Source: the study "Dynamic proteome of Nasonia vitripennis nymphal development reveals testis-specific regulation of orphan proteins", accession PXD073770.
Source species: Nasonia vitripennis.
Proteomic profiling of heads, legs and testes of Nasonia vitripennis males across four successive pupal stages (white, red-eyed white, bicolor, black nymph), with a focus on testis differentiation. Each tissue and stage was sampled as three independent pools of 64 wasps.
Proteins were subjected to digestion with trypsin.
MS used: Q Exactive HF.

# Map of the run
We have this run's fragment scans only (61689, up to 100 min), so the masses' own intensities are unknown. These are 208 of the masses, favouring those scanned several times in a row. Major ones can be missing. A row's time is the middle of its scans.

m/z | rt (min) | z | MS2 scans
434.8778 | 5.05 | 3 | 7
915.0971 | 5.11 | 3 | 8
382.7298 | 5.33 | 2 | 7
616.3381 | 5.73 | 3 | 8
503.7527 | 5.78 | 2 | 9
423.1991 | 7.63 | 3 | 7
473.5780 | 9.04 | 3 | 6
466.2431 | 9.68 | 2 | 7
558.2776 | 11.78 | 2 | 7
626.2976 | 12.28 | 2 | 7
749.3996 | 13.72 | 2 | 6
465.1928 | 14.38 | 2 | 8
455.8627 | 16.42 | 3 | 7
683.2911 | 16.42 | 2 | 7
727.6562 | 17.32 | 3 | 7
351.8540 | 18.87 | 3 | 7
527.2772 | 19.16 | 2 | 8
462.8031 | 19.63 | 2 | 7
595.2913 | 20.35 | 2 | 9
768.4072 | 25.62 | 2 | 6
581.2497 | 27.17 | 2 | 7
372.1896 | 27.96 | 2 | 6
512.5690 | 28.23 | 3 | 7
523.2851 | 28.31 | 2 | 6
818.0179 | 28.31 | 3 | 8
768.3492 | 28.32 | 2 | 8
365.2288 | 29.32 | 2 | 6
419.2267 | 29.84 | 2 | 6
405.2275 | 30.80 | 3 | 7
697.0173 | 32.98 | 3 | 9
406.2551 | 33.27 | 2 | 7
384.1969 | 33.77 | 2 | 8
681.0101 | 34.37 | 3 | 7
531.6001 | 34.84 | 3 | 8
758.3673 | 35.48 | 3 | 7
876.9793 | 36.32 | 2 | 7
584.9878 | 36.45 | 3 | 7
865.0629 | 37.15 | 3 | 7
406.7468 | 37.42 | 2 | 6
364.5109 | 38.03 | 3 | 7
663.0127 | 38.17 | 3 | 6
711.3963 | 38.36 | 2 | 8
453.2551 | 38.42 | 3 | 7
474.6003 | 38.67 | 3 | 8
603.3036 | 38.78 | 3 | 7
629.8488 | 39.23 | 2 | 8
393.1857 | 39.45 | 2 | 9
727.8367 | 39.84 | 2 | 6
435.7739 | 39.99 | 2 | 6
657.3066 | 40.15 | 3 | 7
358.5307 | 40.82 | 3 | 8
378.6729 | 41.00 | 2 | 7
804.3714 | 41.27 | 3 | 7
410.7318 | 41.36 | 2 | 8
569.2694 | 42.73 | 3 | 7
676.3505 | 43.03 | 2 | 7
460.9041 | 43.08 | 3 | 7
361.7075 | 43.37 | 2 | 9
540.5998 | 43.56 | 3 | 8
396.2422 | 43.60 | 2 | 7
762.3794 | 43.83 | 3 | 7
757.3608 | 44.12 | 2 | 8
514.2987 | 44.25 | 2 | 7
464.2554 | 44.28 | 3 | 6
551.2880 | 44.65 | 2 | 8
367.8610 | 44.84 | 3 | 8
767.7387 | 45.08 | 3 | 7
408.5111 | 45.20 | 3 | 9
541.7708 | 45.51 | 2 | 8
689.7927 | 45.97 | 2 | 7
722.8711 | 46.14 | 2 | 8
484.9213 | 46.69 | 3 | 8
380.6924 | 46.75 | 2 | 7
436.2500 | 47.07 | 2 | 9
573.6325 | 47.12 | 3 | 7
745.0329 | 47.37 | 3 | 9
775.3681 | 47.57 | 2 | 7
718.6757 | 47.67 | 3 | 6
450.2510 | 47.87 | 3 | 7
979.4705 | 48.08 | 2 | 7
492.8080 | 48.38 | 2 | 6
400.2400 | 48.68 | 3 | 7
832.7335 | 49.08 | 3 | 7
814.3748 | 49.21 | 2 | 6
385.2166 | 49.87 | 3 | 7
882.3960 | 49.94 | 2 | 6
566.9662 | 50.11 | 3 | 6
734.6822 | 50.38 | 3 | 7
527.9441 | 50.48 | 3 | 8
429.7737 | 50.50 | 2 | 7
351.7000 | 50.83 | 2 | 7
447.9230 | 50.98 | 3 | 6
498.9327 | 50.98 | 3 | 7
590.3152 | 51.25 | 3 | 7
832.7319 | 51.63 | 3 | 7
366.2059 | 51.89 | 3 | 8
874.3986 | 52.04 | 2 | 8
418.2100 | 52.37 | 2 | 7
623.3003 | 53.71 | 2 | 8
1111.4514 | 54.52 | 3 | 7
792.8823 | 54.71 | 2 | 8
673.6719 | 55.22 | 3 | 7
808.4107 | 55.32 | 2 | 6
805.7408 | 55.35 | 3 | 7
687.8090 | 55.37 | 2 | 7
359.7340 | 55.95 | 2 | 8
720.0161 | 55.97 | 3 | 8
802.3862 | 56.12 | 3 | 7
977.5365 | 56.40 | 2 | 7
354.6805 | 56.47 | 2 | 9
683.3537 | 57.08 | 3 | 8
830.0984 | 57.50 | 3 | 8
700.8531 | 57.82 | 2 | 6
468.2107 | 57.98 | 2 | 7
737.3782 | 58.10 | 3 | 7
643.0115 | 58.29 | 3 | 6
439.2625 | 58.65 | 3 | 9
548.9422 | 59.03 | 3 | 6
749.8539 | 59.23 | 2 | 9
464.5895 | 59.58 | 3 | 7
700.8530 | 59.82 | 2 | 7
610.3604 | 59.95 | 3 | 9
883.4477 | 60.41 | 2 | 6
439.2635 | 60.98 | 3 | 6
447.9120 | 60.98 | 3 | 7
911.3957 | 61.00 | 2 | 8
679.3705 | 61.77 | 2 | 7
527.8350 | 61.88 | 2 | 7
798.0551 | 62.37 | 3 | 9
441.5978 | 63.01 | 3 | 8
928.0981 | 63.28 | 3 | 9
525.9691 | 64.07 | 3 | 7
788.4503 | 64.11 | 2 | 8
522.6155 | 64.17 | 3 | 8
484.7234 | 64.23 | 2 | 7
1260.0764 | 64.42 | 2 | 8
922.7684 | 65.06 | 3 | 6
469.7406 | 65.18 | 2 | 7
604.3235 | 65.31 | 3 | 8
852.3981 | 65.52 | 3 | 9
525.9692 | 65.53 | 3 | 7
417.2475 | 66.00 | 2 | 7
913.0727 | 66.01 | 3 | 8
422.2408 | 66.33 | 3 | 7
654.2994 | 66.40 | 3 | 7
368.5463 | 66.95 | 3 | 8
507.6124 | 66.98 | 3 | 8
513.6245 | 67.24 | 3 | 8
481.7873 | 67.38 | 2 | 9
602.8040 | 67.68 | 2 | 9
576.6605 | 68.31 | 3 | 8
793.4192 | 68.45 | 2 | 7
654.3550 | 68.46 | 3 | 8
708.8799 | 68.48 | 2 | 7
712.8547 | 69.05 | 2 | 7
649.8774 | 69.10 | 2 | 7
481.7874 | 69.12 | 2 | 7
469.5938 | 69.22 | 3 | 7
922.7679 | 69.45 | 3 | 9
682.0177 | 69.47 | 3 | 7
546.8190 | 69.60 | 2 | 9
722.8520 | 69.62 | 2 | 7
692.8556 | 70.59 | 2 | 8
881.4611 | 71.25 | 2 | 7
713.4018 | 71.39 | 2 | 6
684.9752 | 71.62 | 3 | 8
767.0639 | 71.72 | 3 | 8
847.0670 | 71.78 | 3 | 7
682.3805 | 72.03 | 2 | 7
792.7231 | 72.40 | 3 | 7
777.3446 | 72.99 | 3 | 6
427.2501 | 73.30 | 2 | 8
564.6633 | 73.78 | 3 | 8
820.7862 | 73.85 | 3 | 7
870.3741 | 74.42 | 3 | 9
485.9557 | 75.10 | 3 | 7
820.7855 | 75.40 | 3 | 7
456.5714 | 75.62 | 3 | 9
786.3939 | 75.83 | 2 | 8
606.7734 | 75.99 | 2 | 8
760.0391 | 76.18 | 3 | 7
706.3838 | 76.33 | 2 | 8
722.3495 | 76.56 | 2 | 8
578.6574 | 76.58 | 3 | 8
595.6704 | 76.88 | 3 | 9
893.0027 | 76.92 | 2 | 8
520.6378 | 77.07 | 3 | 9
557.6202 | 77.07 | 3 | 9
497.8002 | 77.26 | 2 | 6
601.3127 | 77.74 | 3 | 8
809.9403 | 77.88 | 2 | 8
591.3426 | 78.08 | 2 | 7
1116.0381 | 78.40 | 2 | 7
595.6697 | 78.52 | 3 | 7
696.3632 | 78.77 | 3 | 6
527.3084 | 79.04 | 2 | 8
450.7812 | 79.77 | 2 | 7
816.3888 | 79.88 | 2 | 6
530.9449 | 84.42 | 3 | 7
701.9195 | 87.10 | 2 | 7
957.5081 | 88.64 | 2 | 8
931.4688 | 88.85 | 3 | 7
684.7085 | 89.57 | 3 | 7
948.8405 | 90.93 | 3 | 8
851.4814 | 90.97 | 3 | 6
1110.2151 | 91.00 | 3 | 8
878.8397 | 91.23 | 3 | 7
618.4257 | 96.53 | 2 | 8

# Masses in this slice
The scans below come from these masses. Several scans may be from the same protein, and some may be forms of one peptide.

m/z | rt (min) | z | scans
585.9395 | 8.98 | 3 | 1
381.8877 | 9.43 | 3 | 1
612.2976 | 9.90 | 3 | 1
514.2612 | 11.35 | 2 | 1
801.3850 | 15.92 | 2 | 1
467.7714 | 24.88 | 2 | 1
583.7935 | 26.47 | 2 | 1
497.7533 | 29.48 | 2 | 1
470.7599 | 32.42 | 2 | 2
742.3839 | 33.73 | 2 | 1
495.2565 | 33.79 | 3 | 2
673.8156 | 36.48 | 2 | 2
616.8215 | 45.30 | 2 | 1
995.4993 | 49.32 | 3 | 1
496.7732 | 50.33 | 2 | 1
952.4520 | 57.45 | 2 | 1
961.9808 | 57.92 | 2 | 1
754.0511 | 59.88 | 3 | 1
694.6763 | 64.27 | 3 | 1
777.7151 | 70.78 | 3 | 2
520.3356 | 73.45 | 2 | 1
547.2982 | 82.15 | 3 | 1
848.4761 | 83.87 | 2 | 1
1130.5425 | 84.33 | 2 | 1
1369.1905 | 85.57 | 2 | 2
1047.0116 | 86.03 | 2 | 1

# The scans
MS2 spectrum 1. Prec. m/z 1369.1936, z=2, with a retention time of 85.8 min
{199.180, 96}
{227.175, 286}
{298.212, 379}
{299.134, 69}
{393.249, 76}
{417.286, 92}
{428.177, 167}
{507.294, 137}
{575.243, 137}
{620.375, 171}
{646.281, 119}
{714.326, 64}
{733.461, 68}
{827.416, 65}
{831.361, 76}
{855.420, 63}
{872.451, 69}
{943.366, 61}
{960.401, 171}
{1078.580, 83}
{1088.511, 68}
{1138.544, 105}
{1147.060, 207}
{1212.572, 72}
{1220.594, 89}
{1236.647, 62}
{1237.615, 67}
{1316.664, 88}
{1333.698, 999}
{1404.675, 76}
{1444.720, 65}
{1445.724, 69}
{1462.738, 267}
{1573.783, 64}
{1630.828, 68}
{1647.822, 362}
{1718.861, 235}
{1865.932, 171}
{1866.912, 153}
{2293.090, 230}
Interpreted peaks: y3 +FVK = 393.249; y4 +N = 507.294; y5 +L = 620.375; y6 +I = 733.461; y9 +SEE = 1078.580; y11 +GT = 1236.647; y12 +P = 1333.698; y13 +E = 1462.738; y15 +GQ = 1647.822; y16 +A = 1718.861; y17 +F = 1865.932; y21 = 2293.090; y21++ = 1147.060; y22++ +F = 1220.594; b2 +IL = 227.175; b3 +A = 298.212; b8 = 872.451; b13 = 1404.675; y12-NH3 = 1316.664; y13-H2O = 1444.720; y13-NH3 = 1445.724; y14-NH3 = 1573.783; y21-NH3++ = 1138.544; b8-NH3 = 855.420; a2 = 199.180; int. PSN = 299.134; int. PSNE = 428.177; int. PSNEF = 575.243; int. PSNEFA = 646.281
Candidates:
- ILAFPSNEFAGQEPGTSEEILNFVK: confident, 99%
Protein: Glutathione peroxidase (100114603, A0A7M7G8T9)

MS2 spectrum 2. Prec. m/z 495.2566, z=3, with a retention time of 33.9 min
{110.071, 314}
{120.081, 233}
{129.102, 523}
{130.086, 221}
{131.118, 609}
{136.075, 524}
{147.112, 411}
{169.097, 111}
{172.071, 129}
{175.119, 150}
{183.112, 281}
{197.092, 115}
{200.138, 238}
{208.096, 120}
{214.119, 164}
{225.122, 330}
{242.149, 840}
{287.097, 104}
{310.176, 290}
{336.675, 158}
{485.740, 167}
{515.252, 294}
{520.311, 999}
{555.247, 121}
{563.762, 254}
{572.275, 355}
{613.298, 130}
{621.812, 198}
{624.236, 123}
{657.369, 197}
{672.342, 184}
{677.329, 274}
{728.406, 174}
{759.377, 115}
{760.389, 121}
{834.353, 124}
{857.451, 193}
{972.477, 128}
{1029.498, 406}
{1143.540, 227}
Interpreted peaks: y1 +K = 147.112; y2 +Y = 310.176; y4 +PL = 520.311; y5 +H = 657.369; y6 +A = 728.406; y7 +E = 857.451; y8 +D = 972.477; y9 +G = 1029.498; y9++ = 515.252; y10 +N = 1143.540; y10++ = 572.275; y11++ +V = 621.812; b2 +IQ = 242.149; y1-H2O = 129.102; y1-NH3 = 130.086; y10-NH3++ = 563.762; y11-NH3++ = 613.298; y12-NH3++ = 677.329; b2-NH3 = 225.122; int. NG = 172.071; int. VN = 214.119; int. NGD = 287.097; immonium H = 110.071; immonium Y = 136.075
Candidates:
- IQVNGDEAHPLYK: confident, 99%
Protein: Glutathione peroxidase (100114603, A0A7M7G8T9)

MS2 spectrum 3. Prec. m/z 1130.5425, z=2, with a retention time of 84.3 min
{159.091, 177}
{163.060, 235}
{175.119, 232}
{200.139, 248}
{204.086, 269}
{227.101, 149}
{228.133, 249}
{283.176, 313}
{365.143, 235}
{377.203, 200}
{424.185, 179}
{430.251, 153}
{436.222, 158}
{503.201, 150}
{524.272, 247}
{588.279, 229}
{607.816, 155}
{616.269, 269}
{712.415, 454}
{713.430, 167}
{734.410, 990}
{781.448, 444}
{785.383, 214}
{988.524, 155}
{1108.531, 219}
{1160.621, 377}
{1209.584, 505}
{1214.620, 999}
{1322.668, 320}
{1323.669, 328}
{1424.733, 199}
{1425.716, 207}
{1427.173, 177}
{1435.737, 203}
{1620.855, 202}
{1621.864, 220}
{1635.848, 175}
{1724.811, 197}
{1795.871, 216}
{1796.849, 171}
Interpreted peaks: y3 +TEK = 377.203; y4 +F = 524.272; y6 +PI = 734.410; y9 +C[+57.0215]DV = 1108.531; y10 +T = 1209.584; y11 +L = 1322.668; y12 +L = 1435.737; y14 +C[+57.0215]E = 1724.811; y15 +A = 1795.871; b3 +YSN = 365.143; y11 13C = 1323.669
Candidates:
- YSNVAC[+57.0215]ELLTC[+57.0215]DVPIFTEK with an M+1 precursor: confident, 99%
Protein: Serine/threonine-protein phosphatase 6 regulatory subunit 3 (A0A7M7TBR5)

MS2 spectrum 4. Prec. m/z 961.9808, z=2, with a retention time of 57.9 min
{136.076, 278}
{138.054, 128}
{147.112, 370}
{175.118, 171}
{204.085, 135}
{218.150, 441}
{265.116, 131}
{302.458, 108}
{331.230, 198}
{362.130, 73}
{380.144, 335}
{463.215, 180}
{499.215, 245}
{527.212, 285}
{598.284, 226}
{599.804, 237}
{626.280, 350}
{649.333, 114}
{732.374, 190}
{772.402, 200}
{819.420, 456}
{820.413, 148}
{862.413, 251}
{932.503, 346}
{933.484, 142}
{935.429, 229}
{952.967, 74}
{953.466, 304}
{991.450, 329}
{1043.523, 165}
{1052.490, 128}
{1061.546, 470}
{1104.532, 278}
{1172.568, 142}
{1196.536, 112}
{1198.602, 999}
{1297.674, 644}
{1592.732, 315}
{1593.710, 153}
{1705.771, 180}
Interpreted peaks: y1 +K = 147.112; y2 +A = 218.150; y3 +I = 331.230; y7 = 732.374; y8 +S = 819.420; y9 +I = 932.503; y10 +E = 1061.546; y11 +H = 1198.602; y11++ = 599.804; y12 +V = 1297.674; y12++ = 649.333; y14++ +FV = 772.402; b2 +YT = 265.116; b3 +D = 380.144; b4 +F = 527.212; b5 +V = 626.280; b7 +VH = 862.413; b8 +E = 991.450; b9 +I = 1104.532; b14 = 1592.732; y10-H2O = 1043.523; b3-H2O = 362.130; a4 = 499.215; a5 = 598.284; p-H2O++ = 952.967; p-NH3++ = 953.466; int. TDFV = 463.215; immonium Y = 136.076
Candidates:
- YTDFVVHEISTNGEIAK: confident, 99%
Protein: Pseudouridylate synthase 7 homolog (A0A7M7G4L4)

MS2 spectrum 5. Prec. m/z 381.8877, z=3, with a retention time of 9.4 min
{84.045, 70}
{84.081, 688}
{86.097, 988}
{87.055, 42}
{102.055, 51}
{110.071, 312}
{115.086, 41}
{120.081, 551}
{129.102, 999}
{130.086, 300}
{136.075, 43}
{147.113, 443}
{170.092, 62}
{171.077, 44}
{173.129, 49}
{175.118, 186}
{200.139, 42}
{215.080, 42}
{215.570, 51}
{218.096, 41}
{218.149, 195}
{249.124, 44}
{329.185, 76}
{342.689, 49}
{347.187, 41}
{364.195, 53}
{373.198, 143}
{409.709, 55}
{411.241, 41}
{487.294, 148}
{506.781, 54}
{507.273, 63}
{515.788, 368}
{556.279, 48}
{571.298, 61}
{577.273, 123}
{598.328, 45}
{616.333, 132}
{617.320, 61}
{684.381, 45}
Interpreted peaks: y1 +K = 147.113; y2 +A = 218.149; y3 +E = 347.187; y9++ = 515.788; b5 = 556.279; b6 +K = 684.381; b6++ = 342.689; y1-H2O = 129.102; y1-NH3 = 130.086; y2-H2O = 200.139; y3-H2O = 329.185; y9-H2O++ = 506.781; y9-NH3++ = 507.273; immonium E-H2O = 84.045; immonium K-NH3 = 84.081; immonium L/I = 86.097; immonium N = 87.055; immonium E = 102.055
Candidates:
- IGRNDKIEAK: probable, 95%
Protein: Pseudouridylate synthase 7 homolog (A0A7M7G4L4)

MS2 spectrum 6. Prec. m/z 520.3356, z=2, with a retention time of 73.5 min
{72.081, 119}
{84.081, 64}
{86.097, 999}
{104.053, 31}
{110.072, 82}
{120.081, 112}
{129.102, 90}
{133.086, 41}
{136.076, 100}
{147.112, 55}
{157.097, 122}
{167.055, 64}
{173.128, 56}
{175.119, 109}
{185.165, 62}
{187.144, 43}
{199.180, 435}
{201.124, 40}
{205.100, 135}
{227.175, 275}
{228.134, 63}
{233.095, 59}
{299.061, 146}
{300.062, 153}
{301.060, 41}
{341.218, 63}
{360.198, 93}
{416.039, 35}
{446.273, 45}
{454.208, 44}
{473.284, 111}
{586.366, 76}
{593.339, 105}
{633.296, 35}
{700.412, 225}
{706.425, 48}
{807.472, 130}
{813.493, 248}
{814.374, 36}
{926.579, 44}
Interpreted peaks: y1 +R = 175.119; y3 +GQ = 360.198; y4 +L = 473.284; y5 +L = 586.366; y6 +N = 700.412; y7 +I = 813.493; y8 +L = 926.579; b2 +IL = 227.175; a2 = 199.180; int. IN = 228.134; int. LIN = 341.218; immonium L/I = 86.097
Candidates:
- ILINLLGQR: confident, 99%
Protein: Serine/threonine-protein phosphatase 6 regulatory subunit 3 (A0A7M7TBR5)

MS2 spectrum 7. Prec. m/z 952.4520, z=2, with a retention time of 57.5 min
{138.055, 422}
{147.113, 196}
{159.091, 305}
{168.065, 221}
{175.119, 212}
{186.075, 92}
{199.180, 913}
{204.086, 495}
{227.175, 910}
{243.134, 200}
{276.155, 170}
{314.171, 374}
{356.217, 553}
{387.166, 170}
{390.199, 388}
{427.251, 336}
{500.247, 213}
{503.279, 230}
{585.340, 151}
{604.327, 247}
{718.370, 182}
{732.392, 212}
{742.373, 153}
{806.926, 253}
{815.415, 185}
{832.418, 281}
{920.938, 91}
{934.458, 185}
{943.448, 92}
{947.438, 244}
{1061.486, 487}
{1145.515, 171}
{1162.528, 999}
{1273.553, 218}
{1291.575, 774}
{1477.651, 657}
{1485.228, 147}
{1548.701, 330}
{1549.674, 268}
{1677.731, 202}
Interpreted peaks: y1 +K = 147.113; y2 +E = 276.155; y3 +N = 390.199; y4 +L = 503.279; y5 +T = 604.327; y6 +N = 718.370; y7 +N = 832.418; y8 +D = 947.438; y9 +N = 1061.486; y10 +T = 1162.528; y11 +E = 1291.575; y12 +W = 1477.651; y13 +A = 1548.701; y14 +E = 1677.731; b2 +IL = 227.175; b3 +E = 356.217; b4 +A = 427.251; b6 +WE = 742.373; y10-NH3 = 1145.515; y11-H2O = 1273.553; a2 = 199.180; p-H2O++ = 943.448; int. LE = 243.134; int. LEA = 314.171; int. EAW = 387.166; int. LEAW = 500.247; immonium W = 159.091
Candidates:
- ILEAWETNDNNTLNEK: confident, 99%
Protein: Serine/threonine-protein phosphatase 6 regulatory subunit 3 (A0A7M7TBR5)

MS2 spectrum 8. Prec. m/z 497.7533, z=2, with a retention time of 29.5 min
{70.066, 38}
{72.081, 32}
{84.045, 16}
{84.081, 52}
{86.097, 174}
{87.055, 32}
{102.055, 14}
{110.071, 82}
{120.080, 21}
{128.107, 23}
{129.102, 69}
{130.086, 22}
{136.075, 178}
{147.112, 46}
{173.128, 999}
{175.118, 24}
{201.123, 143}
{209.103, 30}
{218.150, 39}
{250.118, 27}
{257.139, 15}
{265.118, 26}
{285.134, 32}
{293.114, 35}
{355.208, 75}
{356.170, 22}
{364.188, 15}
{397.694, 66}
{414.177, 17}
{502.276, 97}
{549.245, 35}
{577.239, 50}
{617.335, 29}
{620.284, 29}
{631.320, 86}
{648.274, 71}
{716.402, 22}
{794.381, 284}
Interpreted peaks: y1 +K = 147.112; y2 +A = 218.150; y3 +H = 355.208; y4 +F = 502.276; y5 +E = 631.320; y6 +Y = 794.381; y6++ = 397.694; b2 +SI = 201.123; b3 +Y = 364.188; y1-H2O = 129.102; y1-NH3 = 130.086; a2 = 173.128; int. HA = 209.103; int. FH-CO = 257.139; int. YE-CO = 265.118; int. FH = 285.134; int. YE = 293.114; int. FHA = 356.170; int. EFH = 414.177; int. YEFH = 577.239; immonium E-H2O = 84.045; immonium K-NH3 = 84.081; immonium L/I = 86.097; immonium E = 102.055; immonium H = 110.071; immonium F = 120.080; immonium Y = 136.075
Candidates:
- SIYEFHAK: confident, 99%
Protein: Glutathione peroxidase (100114603, A0A7M7G8T9)

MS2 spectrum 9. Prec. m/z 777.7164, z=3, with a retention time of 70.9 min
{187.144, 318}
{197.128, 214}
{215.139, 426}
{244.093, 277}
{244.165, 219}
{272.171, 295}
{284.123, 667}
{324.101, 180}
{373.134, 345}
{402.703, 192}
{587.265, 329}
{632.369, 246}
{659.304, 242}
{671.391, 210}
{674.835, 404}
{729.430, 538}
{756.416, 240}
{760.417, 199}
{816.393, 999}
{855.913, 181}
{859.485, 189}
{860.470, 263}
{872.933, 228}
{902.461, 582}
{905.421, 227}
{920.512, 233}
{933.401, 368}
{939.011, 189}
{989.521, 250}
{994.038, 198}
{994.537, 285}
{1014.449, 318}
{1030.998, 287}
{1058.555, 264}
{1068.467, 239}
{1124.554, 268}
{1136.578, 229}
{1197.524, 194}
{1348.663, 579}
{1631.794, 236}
Interpreted peaks: y5 = 632.369; y7 +DI = 860.470; y8 +E = 989.521; y9 +F = 1136.578; y11 +PD = 1348.663; y11++ = 674.835; y14 +PAD = 1631.794; y14++ = 816.393; y15++ +I = 872.933; b2 +LT = 215.139; b5 +DQE = 587.265; b2-H2O = 197.128; a2 = 187.144; int. PAD = 284.123; int. DQE = 373.134
Candidates:
- LTDQEIPADPDFEDIEDLKK: probable, 90%
Protein: Pseudouridylate synthase 7 homolog (A0A7M7G4L4)

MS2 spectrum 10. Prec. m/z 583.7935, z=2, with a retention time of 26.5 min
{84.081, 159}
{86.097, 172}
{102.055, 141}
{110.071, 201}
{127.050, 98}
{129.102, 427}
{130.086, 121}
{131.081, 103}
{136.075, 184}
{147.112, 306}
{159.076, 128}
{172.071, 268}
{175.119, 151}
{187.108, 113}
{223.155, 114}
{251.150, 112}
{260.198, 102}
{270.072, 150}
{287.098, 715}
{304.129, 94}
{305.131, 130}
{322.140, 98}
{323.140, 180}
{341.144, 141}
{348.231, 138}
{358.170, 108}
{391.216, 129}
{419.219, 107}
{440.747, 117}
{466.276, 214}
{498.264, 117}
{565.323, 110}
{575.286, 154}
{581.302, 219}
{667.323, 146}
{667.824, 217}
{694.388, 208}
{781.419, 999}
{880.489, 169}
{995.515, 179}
Interpreted peaks: y1 +R = 175.119; y3 +KY = 466.276; y4 +D = 581.302; y5 +L = 694.388; y6 +S = 781.419; y6++ = 391.216; y7 +V = 880.489; y7++ = 440.747; y8 +D = 995.515; y8++ = 498.264; b2 +GN = 172.071; b3 +D = 287.098; b3-NH3 = 270.072; int. VS = 187.108; immonium K-NH3 = 84.081; immonium L/I = 86.097; immonium Y = 136.075
Candidates:
- GNDVSLDKYR: confident, 99%
Protein: Glutathione peroxidase (100114603, A0A7M7G8T9)

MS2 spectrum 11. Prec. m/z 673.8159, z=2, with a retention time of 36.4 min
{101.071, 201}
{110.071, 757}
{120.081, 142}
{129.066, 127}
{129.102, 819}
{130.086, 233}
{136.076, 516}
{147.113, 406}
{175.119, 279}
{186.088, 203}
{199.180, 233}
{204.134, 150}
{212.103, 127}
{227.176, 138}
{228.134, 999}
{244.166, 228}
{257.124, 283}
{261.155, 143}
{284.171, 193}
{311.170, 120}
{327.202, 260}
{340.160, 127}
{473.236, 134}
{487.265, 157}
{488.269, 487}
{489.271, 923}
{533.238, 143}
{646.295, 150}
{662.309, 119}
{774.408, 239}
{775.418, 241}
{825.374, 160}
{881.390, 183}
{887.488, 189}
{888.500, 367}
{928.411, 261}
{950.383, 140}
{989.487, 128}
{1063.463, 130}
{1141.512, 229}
Interpreted peaks: y1 +K = 147.113; y2 +H = 284.171; b8 = 950.383; b9 +L = 1063.463; y1-H2O = 129.102; y1-NH3 = 130.086; immonium H = 110.071; immonium F = 120.081; immonium Y = 136.076
Candidates:
- GGDYC[+57.0215]HFILHK: probable, 90%
Protein: Pseudouridylate synthase 7 homolog (A0A7M7G4L4)

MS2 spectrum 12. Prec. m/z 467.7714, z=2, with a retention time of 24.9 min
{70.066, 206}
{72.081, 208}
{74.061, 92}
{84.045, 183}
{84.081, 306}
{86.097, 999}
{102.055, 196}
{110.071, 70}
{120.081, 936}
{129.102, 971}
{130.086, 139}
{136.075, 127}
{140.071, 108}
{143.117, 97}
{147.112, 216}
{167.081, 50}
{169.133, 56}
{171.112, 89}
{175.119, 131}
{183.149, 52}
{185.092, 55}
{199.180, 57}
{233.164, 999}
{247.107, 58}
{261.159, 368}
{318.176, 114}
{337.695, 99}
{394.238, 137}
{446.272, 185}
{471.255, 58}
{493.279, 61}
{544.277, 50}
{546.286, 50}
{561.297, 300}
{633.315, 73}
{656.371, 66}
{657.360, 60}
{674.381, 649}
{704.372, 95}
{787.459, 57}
Interpreted peaks: y1 +K = 147.112; y3 +NG = 318.176; y4 +K = 446.272; y5 +D = 561.297; y6 +I = 674.381; y6++ = 337.695; y7 +L = 787.459; y7++ = 394.238; b2 +FL = 261.159; y1-H2O = 129.102; y1-NH3 = 130.086; y6-H2O = 656.371; y6-NH3 = 657.360; b4-H2O = 471.255; a2 = 233.164; immonium K-NH3 = 84.081; immonium L/I = 86.097; immonium F = 120.081
Candidates:
- FLIDKNGK: confident, 99%
Protein: Glutathione peroxidase (100114603, A0A7M7G8T9)

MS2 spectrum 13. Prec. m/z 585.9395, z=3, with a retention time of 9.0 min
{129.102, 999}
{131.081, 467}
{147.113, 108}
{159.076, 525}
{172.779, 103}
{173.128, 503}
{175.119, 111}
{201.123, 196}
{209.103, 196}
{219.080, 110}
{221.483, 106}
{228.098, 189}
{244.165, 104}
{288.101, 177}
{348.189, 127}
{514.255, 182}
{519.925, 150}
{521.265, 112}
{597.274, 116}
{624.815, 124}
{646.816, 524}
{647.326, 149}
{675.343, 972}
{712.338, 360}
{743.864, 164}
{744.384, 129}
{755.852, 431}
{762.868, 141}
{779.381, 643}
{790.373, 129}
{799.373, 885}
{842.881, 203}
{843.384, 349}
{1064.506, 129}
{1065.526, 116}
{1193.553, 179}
Interpreted peaks: y1 +K = 147.113; y2++ +N = 131.081; y3 +S = 348.189; y9 = 1064.506; y10 +E = 1193.553; y11++ +V = 646.816; y12++ +M = 712.338; y13++ +S = 755.852; y14++ +S = 799.373; y15++ +S = 842.881; b2 +AS = 159.076; y1-H2O = 129.102; y14-H2O++ = 790.373; b3-H2O = 228.098; int. SM = 219.080; y15++ 13C = 843.384
Candidates:
- ASSSMVEESKEKDSNK: confident, 99%
Protein: Pseudouridylate synthase 7 homolog (A0A7M7G4L4)

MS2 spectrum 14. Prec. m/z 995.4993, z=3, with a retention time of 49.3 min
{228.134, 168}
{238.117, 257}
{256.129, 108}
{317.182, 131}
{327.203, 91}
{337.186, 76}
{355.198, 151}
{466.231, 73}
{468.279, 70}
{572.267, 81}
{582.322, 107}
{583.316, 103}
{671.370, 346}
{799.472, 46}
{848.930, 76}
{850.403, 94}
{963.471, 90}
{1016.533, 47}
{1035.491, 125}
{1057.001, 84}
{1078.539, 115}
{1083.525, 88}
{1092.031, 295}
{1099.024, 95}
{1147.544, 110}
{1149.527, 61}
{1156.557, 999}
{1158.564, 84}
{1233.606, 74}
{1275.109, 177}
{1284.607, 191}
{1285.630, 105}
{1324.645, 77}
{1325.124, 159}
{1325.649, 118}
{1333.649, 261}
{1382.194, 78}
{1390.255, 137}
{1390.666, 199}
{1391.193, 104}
Interpreted peaks: y3 +INA = 317.182; y7 = 671.370; b9 = 1016.533; b15++ = 848.930; b17++ +ND = 963.471; b19++ +SG = 1035.491; b20++ +I = 1092.031; b21++ +E = 1156.557; b23++ +PG = 1233.606; b25++ +TV = 1333.649; b20-NH3++ = 1083.525; b21-H2O++ = 1147.544; b24-H2O++ = 1275.109; b25-H2O++ = 1324.645; b25-NH3++ = 1325.124; int. IN = 228.134; int. PGT-H2O = 238.117; int. PGT = 256.129; int. VIN = 327.203; int. PGTV = 355.198; int. PGTVI = 468.279; int. PGTVIN = 582.322
Candidates:
- SISKNETQKHESDVINDSGIEPGTVINA with an M+2 precursor: probable, 90%
Protein: Pseudouridylate synthase 7 homolog (A0A7M7G4L4)

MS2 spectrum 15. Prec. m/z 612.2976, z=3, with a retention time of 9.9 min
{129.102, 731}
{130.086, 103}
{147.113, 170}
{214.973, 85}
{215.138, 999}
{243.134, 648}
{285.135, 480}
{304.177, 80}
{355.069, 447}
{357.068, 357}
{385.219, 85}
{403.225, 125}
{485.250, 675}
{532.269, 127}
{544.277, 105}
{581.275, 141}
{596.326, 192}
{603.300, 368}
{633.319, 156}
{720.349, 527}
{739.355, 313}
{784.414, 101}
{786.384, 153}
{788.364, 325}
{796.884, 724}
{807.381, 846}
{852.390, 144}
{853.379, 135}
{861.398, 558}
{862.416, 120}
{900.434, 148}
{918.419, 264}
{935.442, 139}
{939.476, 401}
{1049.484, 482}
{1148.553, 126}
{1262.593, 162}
Interpreted peaks: y1 +K = 147.113; y3 +QQ = 403.225; y4 +E = 532.269; y5 +T = 633.319; y6 +S = 720.349; y7 +S = 807.381; y8 +Q = 935.442; y9 +N = 1049.484; y10 +V = 1148.553; y11 +N = 1262.593; y13++ +SK = 739.355; y14++ +D = 796.884; y15++ +E = 861.398; b2 +IE = 243.134; b7 = 786.384; b8 +N = 900.434; y1-H2O = 129.102; y1-NH3 = 130.086; y3-H2O = 385.219; y8-NH3 = 918.419; y14-NH3++ = 788.364; y15-H2O++ = 852.390; a2 = 215.138
Candidates:
- IEDSKNVNQSSTEQQK: confident, 99%
Protein: Pseudouridylate synthase 7 homolog (A0A7M7G4L4)

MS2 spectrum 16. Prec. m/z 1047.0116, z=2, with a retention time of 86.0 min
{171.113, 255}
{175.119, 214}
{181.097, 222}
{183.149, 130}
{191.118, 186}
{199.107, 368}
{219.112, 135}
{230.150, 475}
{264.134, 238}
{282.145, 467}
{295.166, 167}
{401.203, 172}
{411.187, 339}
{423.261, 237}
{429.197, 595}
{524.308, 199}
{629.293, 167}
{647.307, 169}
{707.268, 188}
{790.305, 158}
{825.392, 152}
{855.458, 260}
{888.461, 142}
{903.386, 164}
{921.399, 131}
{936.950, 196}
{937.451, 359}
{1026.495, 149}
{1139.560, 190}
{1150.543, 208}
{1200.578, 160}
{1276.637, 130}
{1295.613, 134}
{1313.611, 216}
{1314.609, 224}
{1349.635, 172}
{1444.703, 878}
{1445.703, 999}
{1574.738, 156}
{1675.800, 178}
Interpreted peaks: y2 +YL = 295.166; y3 +K = 423.261; y4 +T = 524.308; y10 = 1200.578; y12 +PF = 1444.703; y16++ = 936.950; b2 +FA = 219.112; b6 = 647.307; b6-H2O = 629.293; a2 = 191.118; int. PTTE = 429.197; int. PFSMED = 707.268; y16++ 13C = 937.451; y12 13C = 1445.703
Candidates:
- FAPTTEPFSMEDTITKYL with an M+2 precursor: probable, 90%
Protein: Glutathione peroxidase (100114603, A0A7M7G8T9)

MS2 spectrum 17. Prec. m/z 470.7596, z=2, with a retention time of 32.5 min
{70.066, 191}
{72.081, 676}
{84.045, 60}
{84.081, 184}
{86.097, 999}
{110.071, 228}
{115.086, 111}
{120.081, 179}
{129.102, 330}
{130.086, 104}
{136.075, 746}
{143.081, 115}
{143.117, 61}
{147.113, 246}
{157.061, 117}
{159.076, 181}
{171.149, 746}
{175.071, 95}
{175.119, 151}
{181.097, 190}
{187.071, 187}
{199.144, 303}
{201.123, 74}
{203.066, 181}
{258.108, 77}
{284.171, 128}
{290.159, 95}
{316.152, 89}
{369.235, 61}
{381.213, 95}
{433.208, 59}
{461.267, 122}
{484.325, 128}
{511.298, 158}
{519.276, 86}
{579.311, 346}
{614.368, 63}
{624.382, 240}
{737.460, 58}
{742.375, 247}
Interpreted peaks: y1 +K = 147.113; y3 +YA = 381.213; y5 +PT = 579.311; y5++ = 290.159; y6 +Y = 742.375; b2 +VV = 199.144; y1-H2O = 129.102; y1-NH3 = 130.086; y2-NH3 = 201.123; a2 = 171.149; int. PTYA = 433.208; immonium P = 70.066; immonium V = 72.081; immonium K-NH3 = 84.081; immonium Y = 136.075
Candidates:
- VVYPTYAK: confident, 99%
Protein: Pseudouridylate synthase 7 homolog (A0A7M7G4L4)

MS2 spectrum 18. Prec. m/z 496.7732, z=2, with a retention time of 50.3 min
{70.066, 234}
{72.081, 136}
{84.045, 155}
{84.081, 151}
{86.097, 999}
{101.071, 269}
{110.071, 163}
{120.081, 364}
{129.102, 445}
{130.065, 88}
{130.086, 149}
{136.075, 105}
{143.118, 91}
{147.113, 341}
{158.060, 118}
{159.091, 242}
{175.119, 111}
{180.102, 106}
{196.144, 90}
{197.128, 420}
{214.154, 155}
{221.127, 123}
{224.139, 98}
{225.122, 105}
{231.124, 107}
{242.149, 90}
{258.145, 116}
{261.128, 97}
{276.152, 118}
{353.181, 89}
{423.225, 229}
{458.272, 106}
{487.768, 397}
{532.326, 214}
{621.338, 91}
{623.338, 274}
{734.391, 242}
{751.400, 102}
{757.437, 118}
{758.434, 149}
Interpreted peaks: y1 +K = 147.113; y2 +E = 276.152; y3 +F = 423.225; y5 +SL = 623.338; y6 +Q = 751.400; b2 +QL = 242.149; y1-H2O = 129.102; y1-NH3 = 130.086; y2-H2O = 258.145; b2-H2O = 224.139; b2-NH3 = 225.122; b3-NH3 = 353.181; a1 = 101.071; a2 = 214.154; p-H2O++ = 487.768; immonium E-H2O = 84.045; immonium K-NH3 = 84.081; immonium L/I = 86.097; immonium F = 120.081
Candidates:
- QLQSLFEK: confident, 99%
Protein: Glutathione peroxidase (100114603, A0A7M7G8T9)

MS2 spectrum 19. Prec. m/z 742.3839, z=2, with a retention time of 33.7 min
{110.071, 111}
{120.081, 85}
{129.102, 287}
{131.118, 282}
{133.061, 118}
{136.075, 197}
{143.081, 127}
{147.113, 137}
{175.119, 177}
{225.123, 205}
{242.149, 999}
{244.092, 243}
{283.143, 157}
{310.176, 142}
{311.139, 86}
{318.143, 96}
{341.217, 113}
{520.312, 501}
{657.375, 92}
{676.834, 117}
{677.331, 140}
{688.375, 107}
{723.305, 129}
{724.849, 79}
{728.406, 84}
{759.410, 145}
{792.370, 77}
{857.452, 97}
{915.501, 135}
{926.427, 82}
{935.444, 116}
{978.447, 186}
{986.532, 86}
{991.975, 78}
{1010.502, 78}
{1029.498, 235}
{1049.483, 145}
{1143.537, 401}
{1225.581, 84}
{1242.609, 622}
Same neutral mass as scan 2, at another charge and at about the same time. The peaks in common include that scan's y1, y2, y4, y5, y6, y7, y9 and y10.
Interpreted peaks: y1 +K = 147.113; y2 +Y = 310.176; y4 +PL = 520.312; y5 +H = 657.375; y6 +A = 728.406; y7 +E = 857.452; y9 +GD = 1029.498; y10 +N = 1143.537; y11 +V = 1242.609; b2 +IQ = 242.149; b3 +V = 341.217; y1-H2O = 129.102; y11-NH3 = 1225.581; y12-H2O++ = 676.834; y12-NH3++ = 677.331; b2-NH3 = 225.123; immonium H = 110.071; immonium Y = 136.075
Candidates:
- IQVNGDEAHPLYK: confident, 99%
Protein: Glutathione peroxidase (100114603, A0A7M7G8T9)

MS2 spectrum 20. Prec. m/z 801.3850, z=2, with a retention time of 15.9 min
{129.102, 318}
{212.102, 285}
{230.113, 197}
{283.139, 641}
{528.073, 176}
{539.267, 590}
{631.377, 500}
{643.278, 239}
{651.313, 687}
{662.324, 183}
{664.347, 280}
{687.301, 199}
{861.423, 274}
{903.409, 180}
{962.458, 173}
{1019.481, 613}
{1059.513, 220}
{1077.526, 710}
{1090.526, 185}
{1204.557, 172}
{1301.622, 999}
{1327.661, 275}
Interpreted peaks: y6 = 662.324; y9 +GAA = 861.423; y10 +T = 962.458; y11 +G = 1019.481; y12 +A = 1090.526; y13 +N = 1204.557; y14 +P = 1301.622; y14++ = 651.313; b3 +GAT = 230.113; b3-H2O = 212.102; b4-H2O = 283.139
Candidates:
- GATAPNAGTGAASSAQNR: probable, 90%
Protein: ARID domain-containing protein (100115059, A0A7M7HDW0)

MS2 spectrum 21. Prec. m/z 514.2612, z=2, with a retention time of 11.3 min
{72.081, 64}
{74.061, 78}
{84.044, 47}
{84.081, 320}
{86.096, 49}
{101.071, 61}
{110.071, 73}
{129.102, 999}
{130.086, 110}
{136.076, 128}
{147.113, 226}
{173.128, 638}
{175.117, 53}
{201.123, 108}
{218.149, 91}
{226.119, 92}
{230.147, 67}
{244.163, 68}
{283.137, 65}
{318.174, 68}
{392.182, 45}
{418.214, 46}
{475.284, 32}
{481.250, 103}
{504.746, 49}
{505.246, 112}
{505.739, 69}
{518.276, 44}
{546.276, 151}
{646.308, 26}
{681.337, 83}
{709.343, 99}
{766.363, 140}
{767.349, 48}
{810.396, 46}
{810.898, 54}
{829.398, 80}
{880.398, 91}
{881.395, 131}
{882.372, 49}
Interpreted peaks: y1 +K = 147.113; y3 +GN = 318.174; y4 +Y = 481.250; b3 +RFN = 418.214; b4 +Q = 546.276; b5 +Y = 709.343; b6 +G = 766.363; b7 +N = 880.398; y1-H2O = 129.102; y1-NH3 = 130.086; p-H2O++ = 504.746; p-NH3++ = 505.246; immonium Q-NH3 = 84.044; immonium K-NH3 = 84.081; immonium Q = 101.071; immonium Y = 136.076; b7 13C = 881.395
Candidates:
- RFNQYGNK with an M+1 precursor: confident, 98%
Protein: Pseudouridylate synthase 7 homolog (A0A7M7G4L4)

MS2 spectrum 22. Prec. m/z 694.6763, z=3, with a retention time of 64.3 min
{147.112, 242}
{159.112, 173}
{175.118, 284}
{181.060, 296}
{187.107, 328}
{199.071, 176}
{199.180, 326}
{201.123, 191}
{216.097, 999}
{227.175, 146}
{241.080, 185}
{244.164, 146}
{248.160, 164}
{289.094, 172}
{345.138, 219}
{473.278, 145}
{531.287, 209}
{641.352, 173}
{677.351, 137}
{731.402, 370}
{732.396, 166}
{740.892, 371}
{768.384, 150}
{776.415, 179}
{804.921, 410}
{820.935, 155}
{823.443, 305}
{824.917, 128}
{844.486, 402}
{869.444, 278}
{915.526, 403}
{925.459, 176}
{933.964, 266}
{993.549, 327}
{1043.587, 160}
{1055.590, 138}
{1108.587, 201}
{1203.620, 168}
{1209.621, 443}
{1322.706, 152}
Interpreted peaks: y1 +K = 147.112; y2 +T = 248.160; y6 = 823.443; y8 +GI = 993.549; y10 +TD = 1209.621; y11 +I = 1322.706; y13++ +GT = 740.892; y14++ +A = 776.415; y15++ +G = 804.921; y16++ +E = 869.444; y17++ +E = 933.964; b2 +SQ = 216.097; b3 +E = 345.138; b2-NH3 = 199.071
Candidates:
- SQEEGAGTITDGIKWNFTK: confident, 99%
Protein: Glutathione peroxidase (100114603, A0A7M7G8T9)

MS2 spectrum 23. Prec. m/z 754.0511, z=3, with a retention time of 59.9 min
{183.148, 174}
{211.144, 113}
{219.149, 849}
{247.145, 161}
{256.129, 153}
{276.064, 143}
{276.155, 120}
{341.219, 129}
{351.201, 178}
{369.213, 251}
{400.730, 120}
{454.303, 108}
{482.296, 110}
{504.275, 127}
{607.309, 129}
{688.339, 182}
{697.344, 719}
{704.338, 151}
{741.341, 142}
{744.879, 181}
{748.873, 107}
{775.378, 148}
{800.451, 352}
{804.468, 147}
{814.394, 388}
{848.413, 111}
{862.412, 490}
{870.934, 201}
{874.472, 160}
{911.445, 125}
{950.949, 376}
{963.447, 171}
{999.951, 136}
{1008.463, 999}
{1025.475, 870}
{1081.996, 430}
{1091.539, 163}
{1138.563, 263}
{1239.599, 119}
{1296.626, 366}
Interpreted peaks: y6 = 741.341; y8 +GL = 911.445; b8 = 804.468
Candidates:
- GHVAIIVNVASQC[+57.0215]GLTDTNYK: possible, 60%
Protein: Glutathione peroxidase (100114603, A0A7M7G8T9), if the peptide is right
Probably co-isolated: LPGTIYSAAEEVEK, 2+, precursor 753.89. Ions: b2 = 211.144; y2 = 276.155; b4 = 369.213; b5 = 482.296; y7 = 775.378; y8 = 862.412; b9 = 874.472; y9 = 1025.475; y10 = 1138.563; y12 = 1296.626

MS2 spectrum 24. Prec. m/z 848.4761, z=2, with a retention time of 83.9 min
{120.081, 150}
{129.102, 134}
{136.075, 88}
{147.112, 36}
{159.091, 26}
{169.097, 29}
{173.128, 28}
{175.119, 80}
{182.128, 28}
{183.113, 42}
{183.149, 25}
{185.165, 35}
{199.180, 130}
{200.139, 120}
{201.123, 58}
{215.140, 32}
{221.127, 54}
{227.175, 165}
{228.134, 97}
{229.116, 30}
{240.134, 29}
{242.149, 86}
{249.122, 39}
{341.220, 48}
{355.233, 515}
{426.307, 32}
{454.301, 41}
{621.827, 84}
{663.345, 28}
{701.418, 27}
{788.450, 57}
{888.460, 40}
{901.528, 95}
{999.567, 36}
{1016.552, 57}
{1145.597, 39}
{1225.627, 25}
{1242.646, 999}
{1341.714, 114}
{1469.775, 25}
Interpreted peaks: y1 +R = 175.119; y7 = 901.528; y8 +D = 1016.552; y9 +E = 1145.597; y10 +P = 1242.646; y10++ = 621.827; y11 +V = 1341.714; y12 +Q = 1469.775; b2 +IL = 227.175; b3 +Q = 355.233; b4 +V = 454.301; y10-NH3 = 1225.627; a2 = 199.180; a4 = 426.307; int. LS-CO = 173.128; int. LS-H2O = 183.113; int. QV-CO = 200.139; int. LS = 201.123; int. QV = 228.134; int. DL = 229.116; int. LQ = 242.149; int. LQV = 341.220; immonium W = 159.091
Candidates:
- ILQVPEDLSWNIIR: confident, 99%
Protein: Pseudouridylate synthase 7 homolog (A0A7M7G4L4)

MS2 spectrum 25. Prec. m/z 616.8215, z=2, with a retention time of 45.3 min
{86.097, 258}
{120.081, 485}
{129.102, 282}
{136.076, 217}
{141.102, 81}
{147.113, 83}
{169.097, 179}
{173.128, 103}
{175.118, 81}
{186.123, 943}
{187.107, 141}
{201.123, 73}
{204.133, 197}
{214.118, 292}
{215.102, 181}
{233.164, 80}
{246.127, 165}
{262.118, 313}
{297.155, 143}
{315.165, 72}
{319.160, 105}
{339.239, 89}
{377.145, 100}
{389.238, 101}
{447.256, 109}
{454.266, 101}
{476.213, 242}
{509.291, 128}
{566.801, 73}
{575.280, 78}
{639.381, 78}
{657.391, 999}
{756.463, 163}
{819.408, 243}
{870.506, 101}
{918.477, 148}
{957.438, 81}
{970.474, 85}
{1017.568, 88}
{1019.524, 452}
Interpreted peaks: y1 +K = 147.113; y3 +IE = 389.238; y7 = 819.408; y8 +V = 918.477; y9 +T = 1019.524; b2 +NV = 214.118; b3 +T = 315.165; y1-H2O = 129.102; b3-H2O = 297.155; a2 = 186.123; immonium L/I = 86.097
Candidates:
- NVTVSDDIIEK: confident, 99%
Protein: Pseudouridylate synthase 7 homolog (A0A7M7G4L4)
Probably co-isolated: VDFNVPLKDGK, 2+, precursor 616.34. Ions: y2 = 204.133; b2 = 215.102; y3 = 319.160; y4 = 447.256; b4 = 476.213; b5 = 575.280; y6 = 657.391; y7 = 756.463; y8 = 870.506; y9 = 1017.568

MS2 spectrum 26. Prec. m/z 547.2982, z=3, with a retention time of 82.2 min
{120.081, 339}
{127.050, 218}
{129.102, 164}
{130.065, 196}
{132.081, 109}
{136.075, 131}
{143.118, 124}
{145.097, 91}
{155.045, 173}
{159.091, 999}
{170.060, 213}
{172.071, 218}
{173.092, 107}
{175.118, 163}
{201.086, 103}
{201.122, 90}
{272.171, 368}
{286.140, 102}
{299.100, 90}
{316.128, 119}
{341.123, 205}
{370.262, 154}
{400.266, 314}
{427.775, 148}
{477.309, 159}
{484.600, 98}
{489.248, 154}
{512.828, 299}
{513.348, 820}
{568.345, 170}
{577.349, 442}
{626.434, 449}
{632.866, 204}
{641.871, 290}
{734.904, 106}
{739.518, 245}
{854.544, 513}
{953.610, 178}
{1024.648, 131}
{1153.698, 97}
Interpreted peaks: y1 +R = 175.118; y2 +P = 272.171; y3 +K = 400.266; y4 +L = 513.348; y5 +I = 626.434; y6 +L = 739.518; y6++ = 370.262; y7 +D = 854.544; y7++ = 427.775; y8 +V = 953.610; y8++ = 477.309; y9 +A = 1024.648; y9++ = 512.828; y10 +E = 1153.698; y10++ = 577.349; y11++ +E = 641.871; y12++ +W = 734.904; b2 +GN = 172.071; y10-H2O++ = 568.345; y11-H2O++ = 632.866; b2-NH3 = 155.045; b3-NH3 = 341.123; int. EA-CO = 173.092; int. EA = 201.086; int. AVD = 286.140; int. WE = 316.128; immonium W = 159.091
Candidates:
- GNWEEAVDLILKPR: confident, 99%
Protein: Pseudouridylate synthase 7 homolog (A0A7M7G4L4)

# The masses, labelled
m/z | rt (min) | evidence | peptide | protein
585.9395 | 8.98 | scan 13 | ASSSMVEESKEKDSNK | Pseudouridylate synthase 7 homolog (A0A7M7G4L4)
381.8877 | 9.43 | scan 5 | IGRNDKIEAK | Pseudouridylate synthase 7 homolog (A0A7M7G4L4)
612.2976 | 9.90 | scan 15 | IEDSKNVNQSSTEQQK | Pseudouridylate synthase 7 homolog (A0A7M7G4L4)
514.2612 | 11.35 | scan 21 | RFNQYGNK with an M+1 precursor | Pseudouridylate synthase 7 homolog (A0A7M7G4L4)
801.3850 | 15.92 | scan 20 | GATAPNAGTGAASSAQNR | ARID domain-containing protein (A0A7M7HDW0)
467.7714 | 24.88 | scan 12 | FLIDKNGK | Glutathione peroxidase (A0A7M7G8T9)
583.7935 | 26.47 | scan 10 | GNDVSLDKYR | Glutathione peroxidase (A0A7M7G8T9)
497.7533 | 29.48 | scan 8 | SIYEFHAK | Glutathione peroxidase (A0A7M7G8T9)
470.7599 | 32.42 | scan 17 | VVYPTYAK | Pseudouridylate synthase 7 homolog (A0A7M7G4L4)
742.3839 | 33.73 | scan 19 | IQVNGDEAHPLYK | Glutathione peroxidase (A0A7M7G8T9)
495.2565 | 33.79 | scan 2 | IQVNGDEAHPLYK | Glutathione peroxidase (A0A7M7G8T9)
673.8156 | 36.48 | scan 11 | GGDYC[+57.0215]HFILHK | Pseudouridylate synthase 7 homolog (A0A7M7G4L4)
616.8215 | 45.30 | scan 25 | NVTVSDDIIEK | Pseudouridylate synthase 7 homolog (A0A7M7G4L4)
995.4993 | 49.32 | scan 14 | SISKNETQKHESDVINDSGIEPGTVINA with an M+2 precursor | Pseudouridylate synthase 7 homolog (A0A7M7G4L4)
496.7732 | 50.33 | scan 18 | QLQSLFEK | Glutathione peroxidase (A0A7M7G8T9)
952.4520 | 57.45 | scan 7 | ILEAWETNDNNTLNEK | Serine/threonine-protein phosphatase 6 regulatory subunit 3 (A0A7M7TBR5)
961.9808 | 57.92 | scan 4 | YTDFVVHEISTNGEIAK | Pseudouridylate synthase 7 homolog (A0A7M7G4L4)
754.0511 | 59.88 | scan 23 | GHVAIIVNVASQC[+57.0215]GLTDTNYK (uncertain) | Glutathione peroxidase (A0A7M7G8T9), if the peptide is right
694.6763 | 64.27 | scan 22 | SQEEGAGTITDGIKWNFTK | Glutathione peroxidase (A0A7M7G8T9)
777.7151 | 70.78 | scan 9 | LTDQEIPADPDFEDIEDLKK | Pseudouridylate synthase 7 homolog (A0A7M7G4L4)
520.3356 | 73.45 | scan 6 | ILINLLGQR | Serine/threonine-protein phosphatase 6 regulatory subunit 3 (A0A7M7TBR5)
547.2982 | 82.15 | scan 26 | GNWEEAVDLILKPR | Pseudouridylate synthase 7 homolog (A0A7M7G4L4)
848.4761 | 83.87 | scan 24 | ILQVPEDLSWNIIR | Pseudouridylate synthase 7 homolog (A0A7M7G4L4)
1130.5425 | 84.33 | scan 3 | YSNVAC[+57.0215]ELLTC[+57.0215]DVPIFTEK with an M+1 precursor | Serine/threonine-protein phosphatase 6 regulatory subunit 3 (A0A7M7TBR5)
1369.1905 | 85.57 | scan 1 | ILAFPSNEFAGQEPGTSEEILNFVK | Glutathione peroxidase (A0A7M7G8T9)
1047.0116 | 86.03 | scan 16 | FAPTTEPFSMEDTITKYL with an M+2 precursor | Glutathione peroxidase (A0A7M7G8T9)

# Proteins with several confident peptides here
- Scans 1, 2, 8, 10, 12, 16, 18, 19 and 22: 8 peptides of Glutathione peroxidase (100114603, A0A7M7G8T9). These scans cover residues 49-56, 60-69, 91-98, 107-131, 143-155, 159-185 and 190-207 of its 207 residues. Scan 23 may belong here too.
- Scans 3, 6 and 7: 3 peptides of Serine/threonine-protein phosphatase 6 regulatory subunit 3 (A0A7M7TBR5). These scans cover residues 111-129, 311-319 and 466-481 of its 869 residues.
- Scans 4, 5, 9, 11, 13, 14, 15, 17, 21, 24, 25 and 26: 12 peptides of Pseudouridylate synthase 7 homolog (A0A7M7G4L4). These scans cover residues 38-45, 104-140, 222-232, 319-329, 366-379, 407-416, 517-532, 585-592, 624-637 and 790-833 of its 833 residues.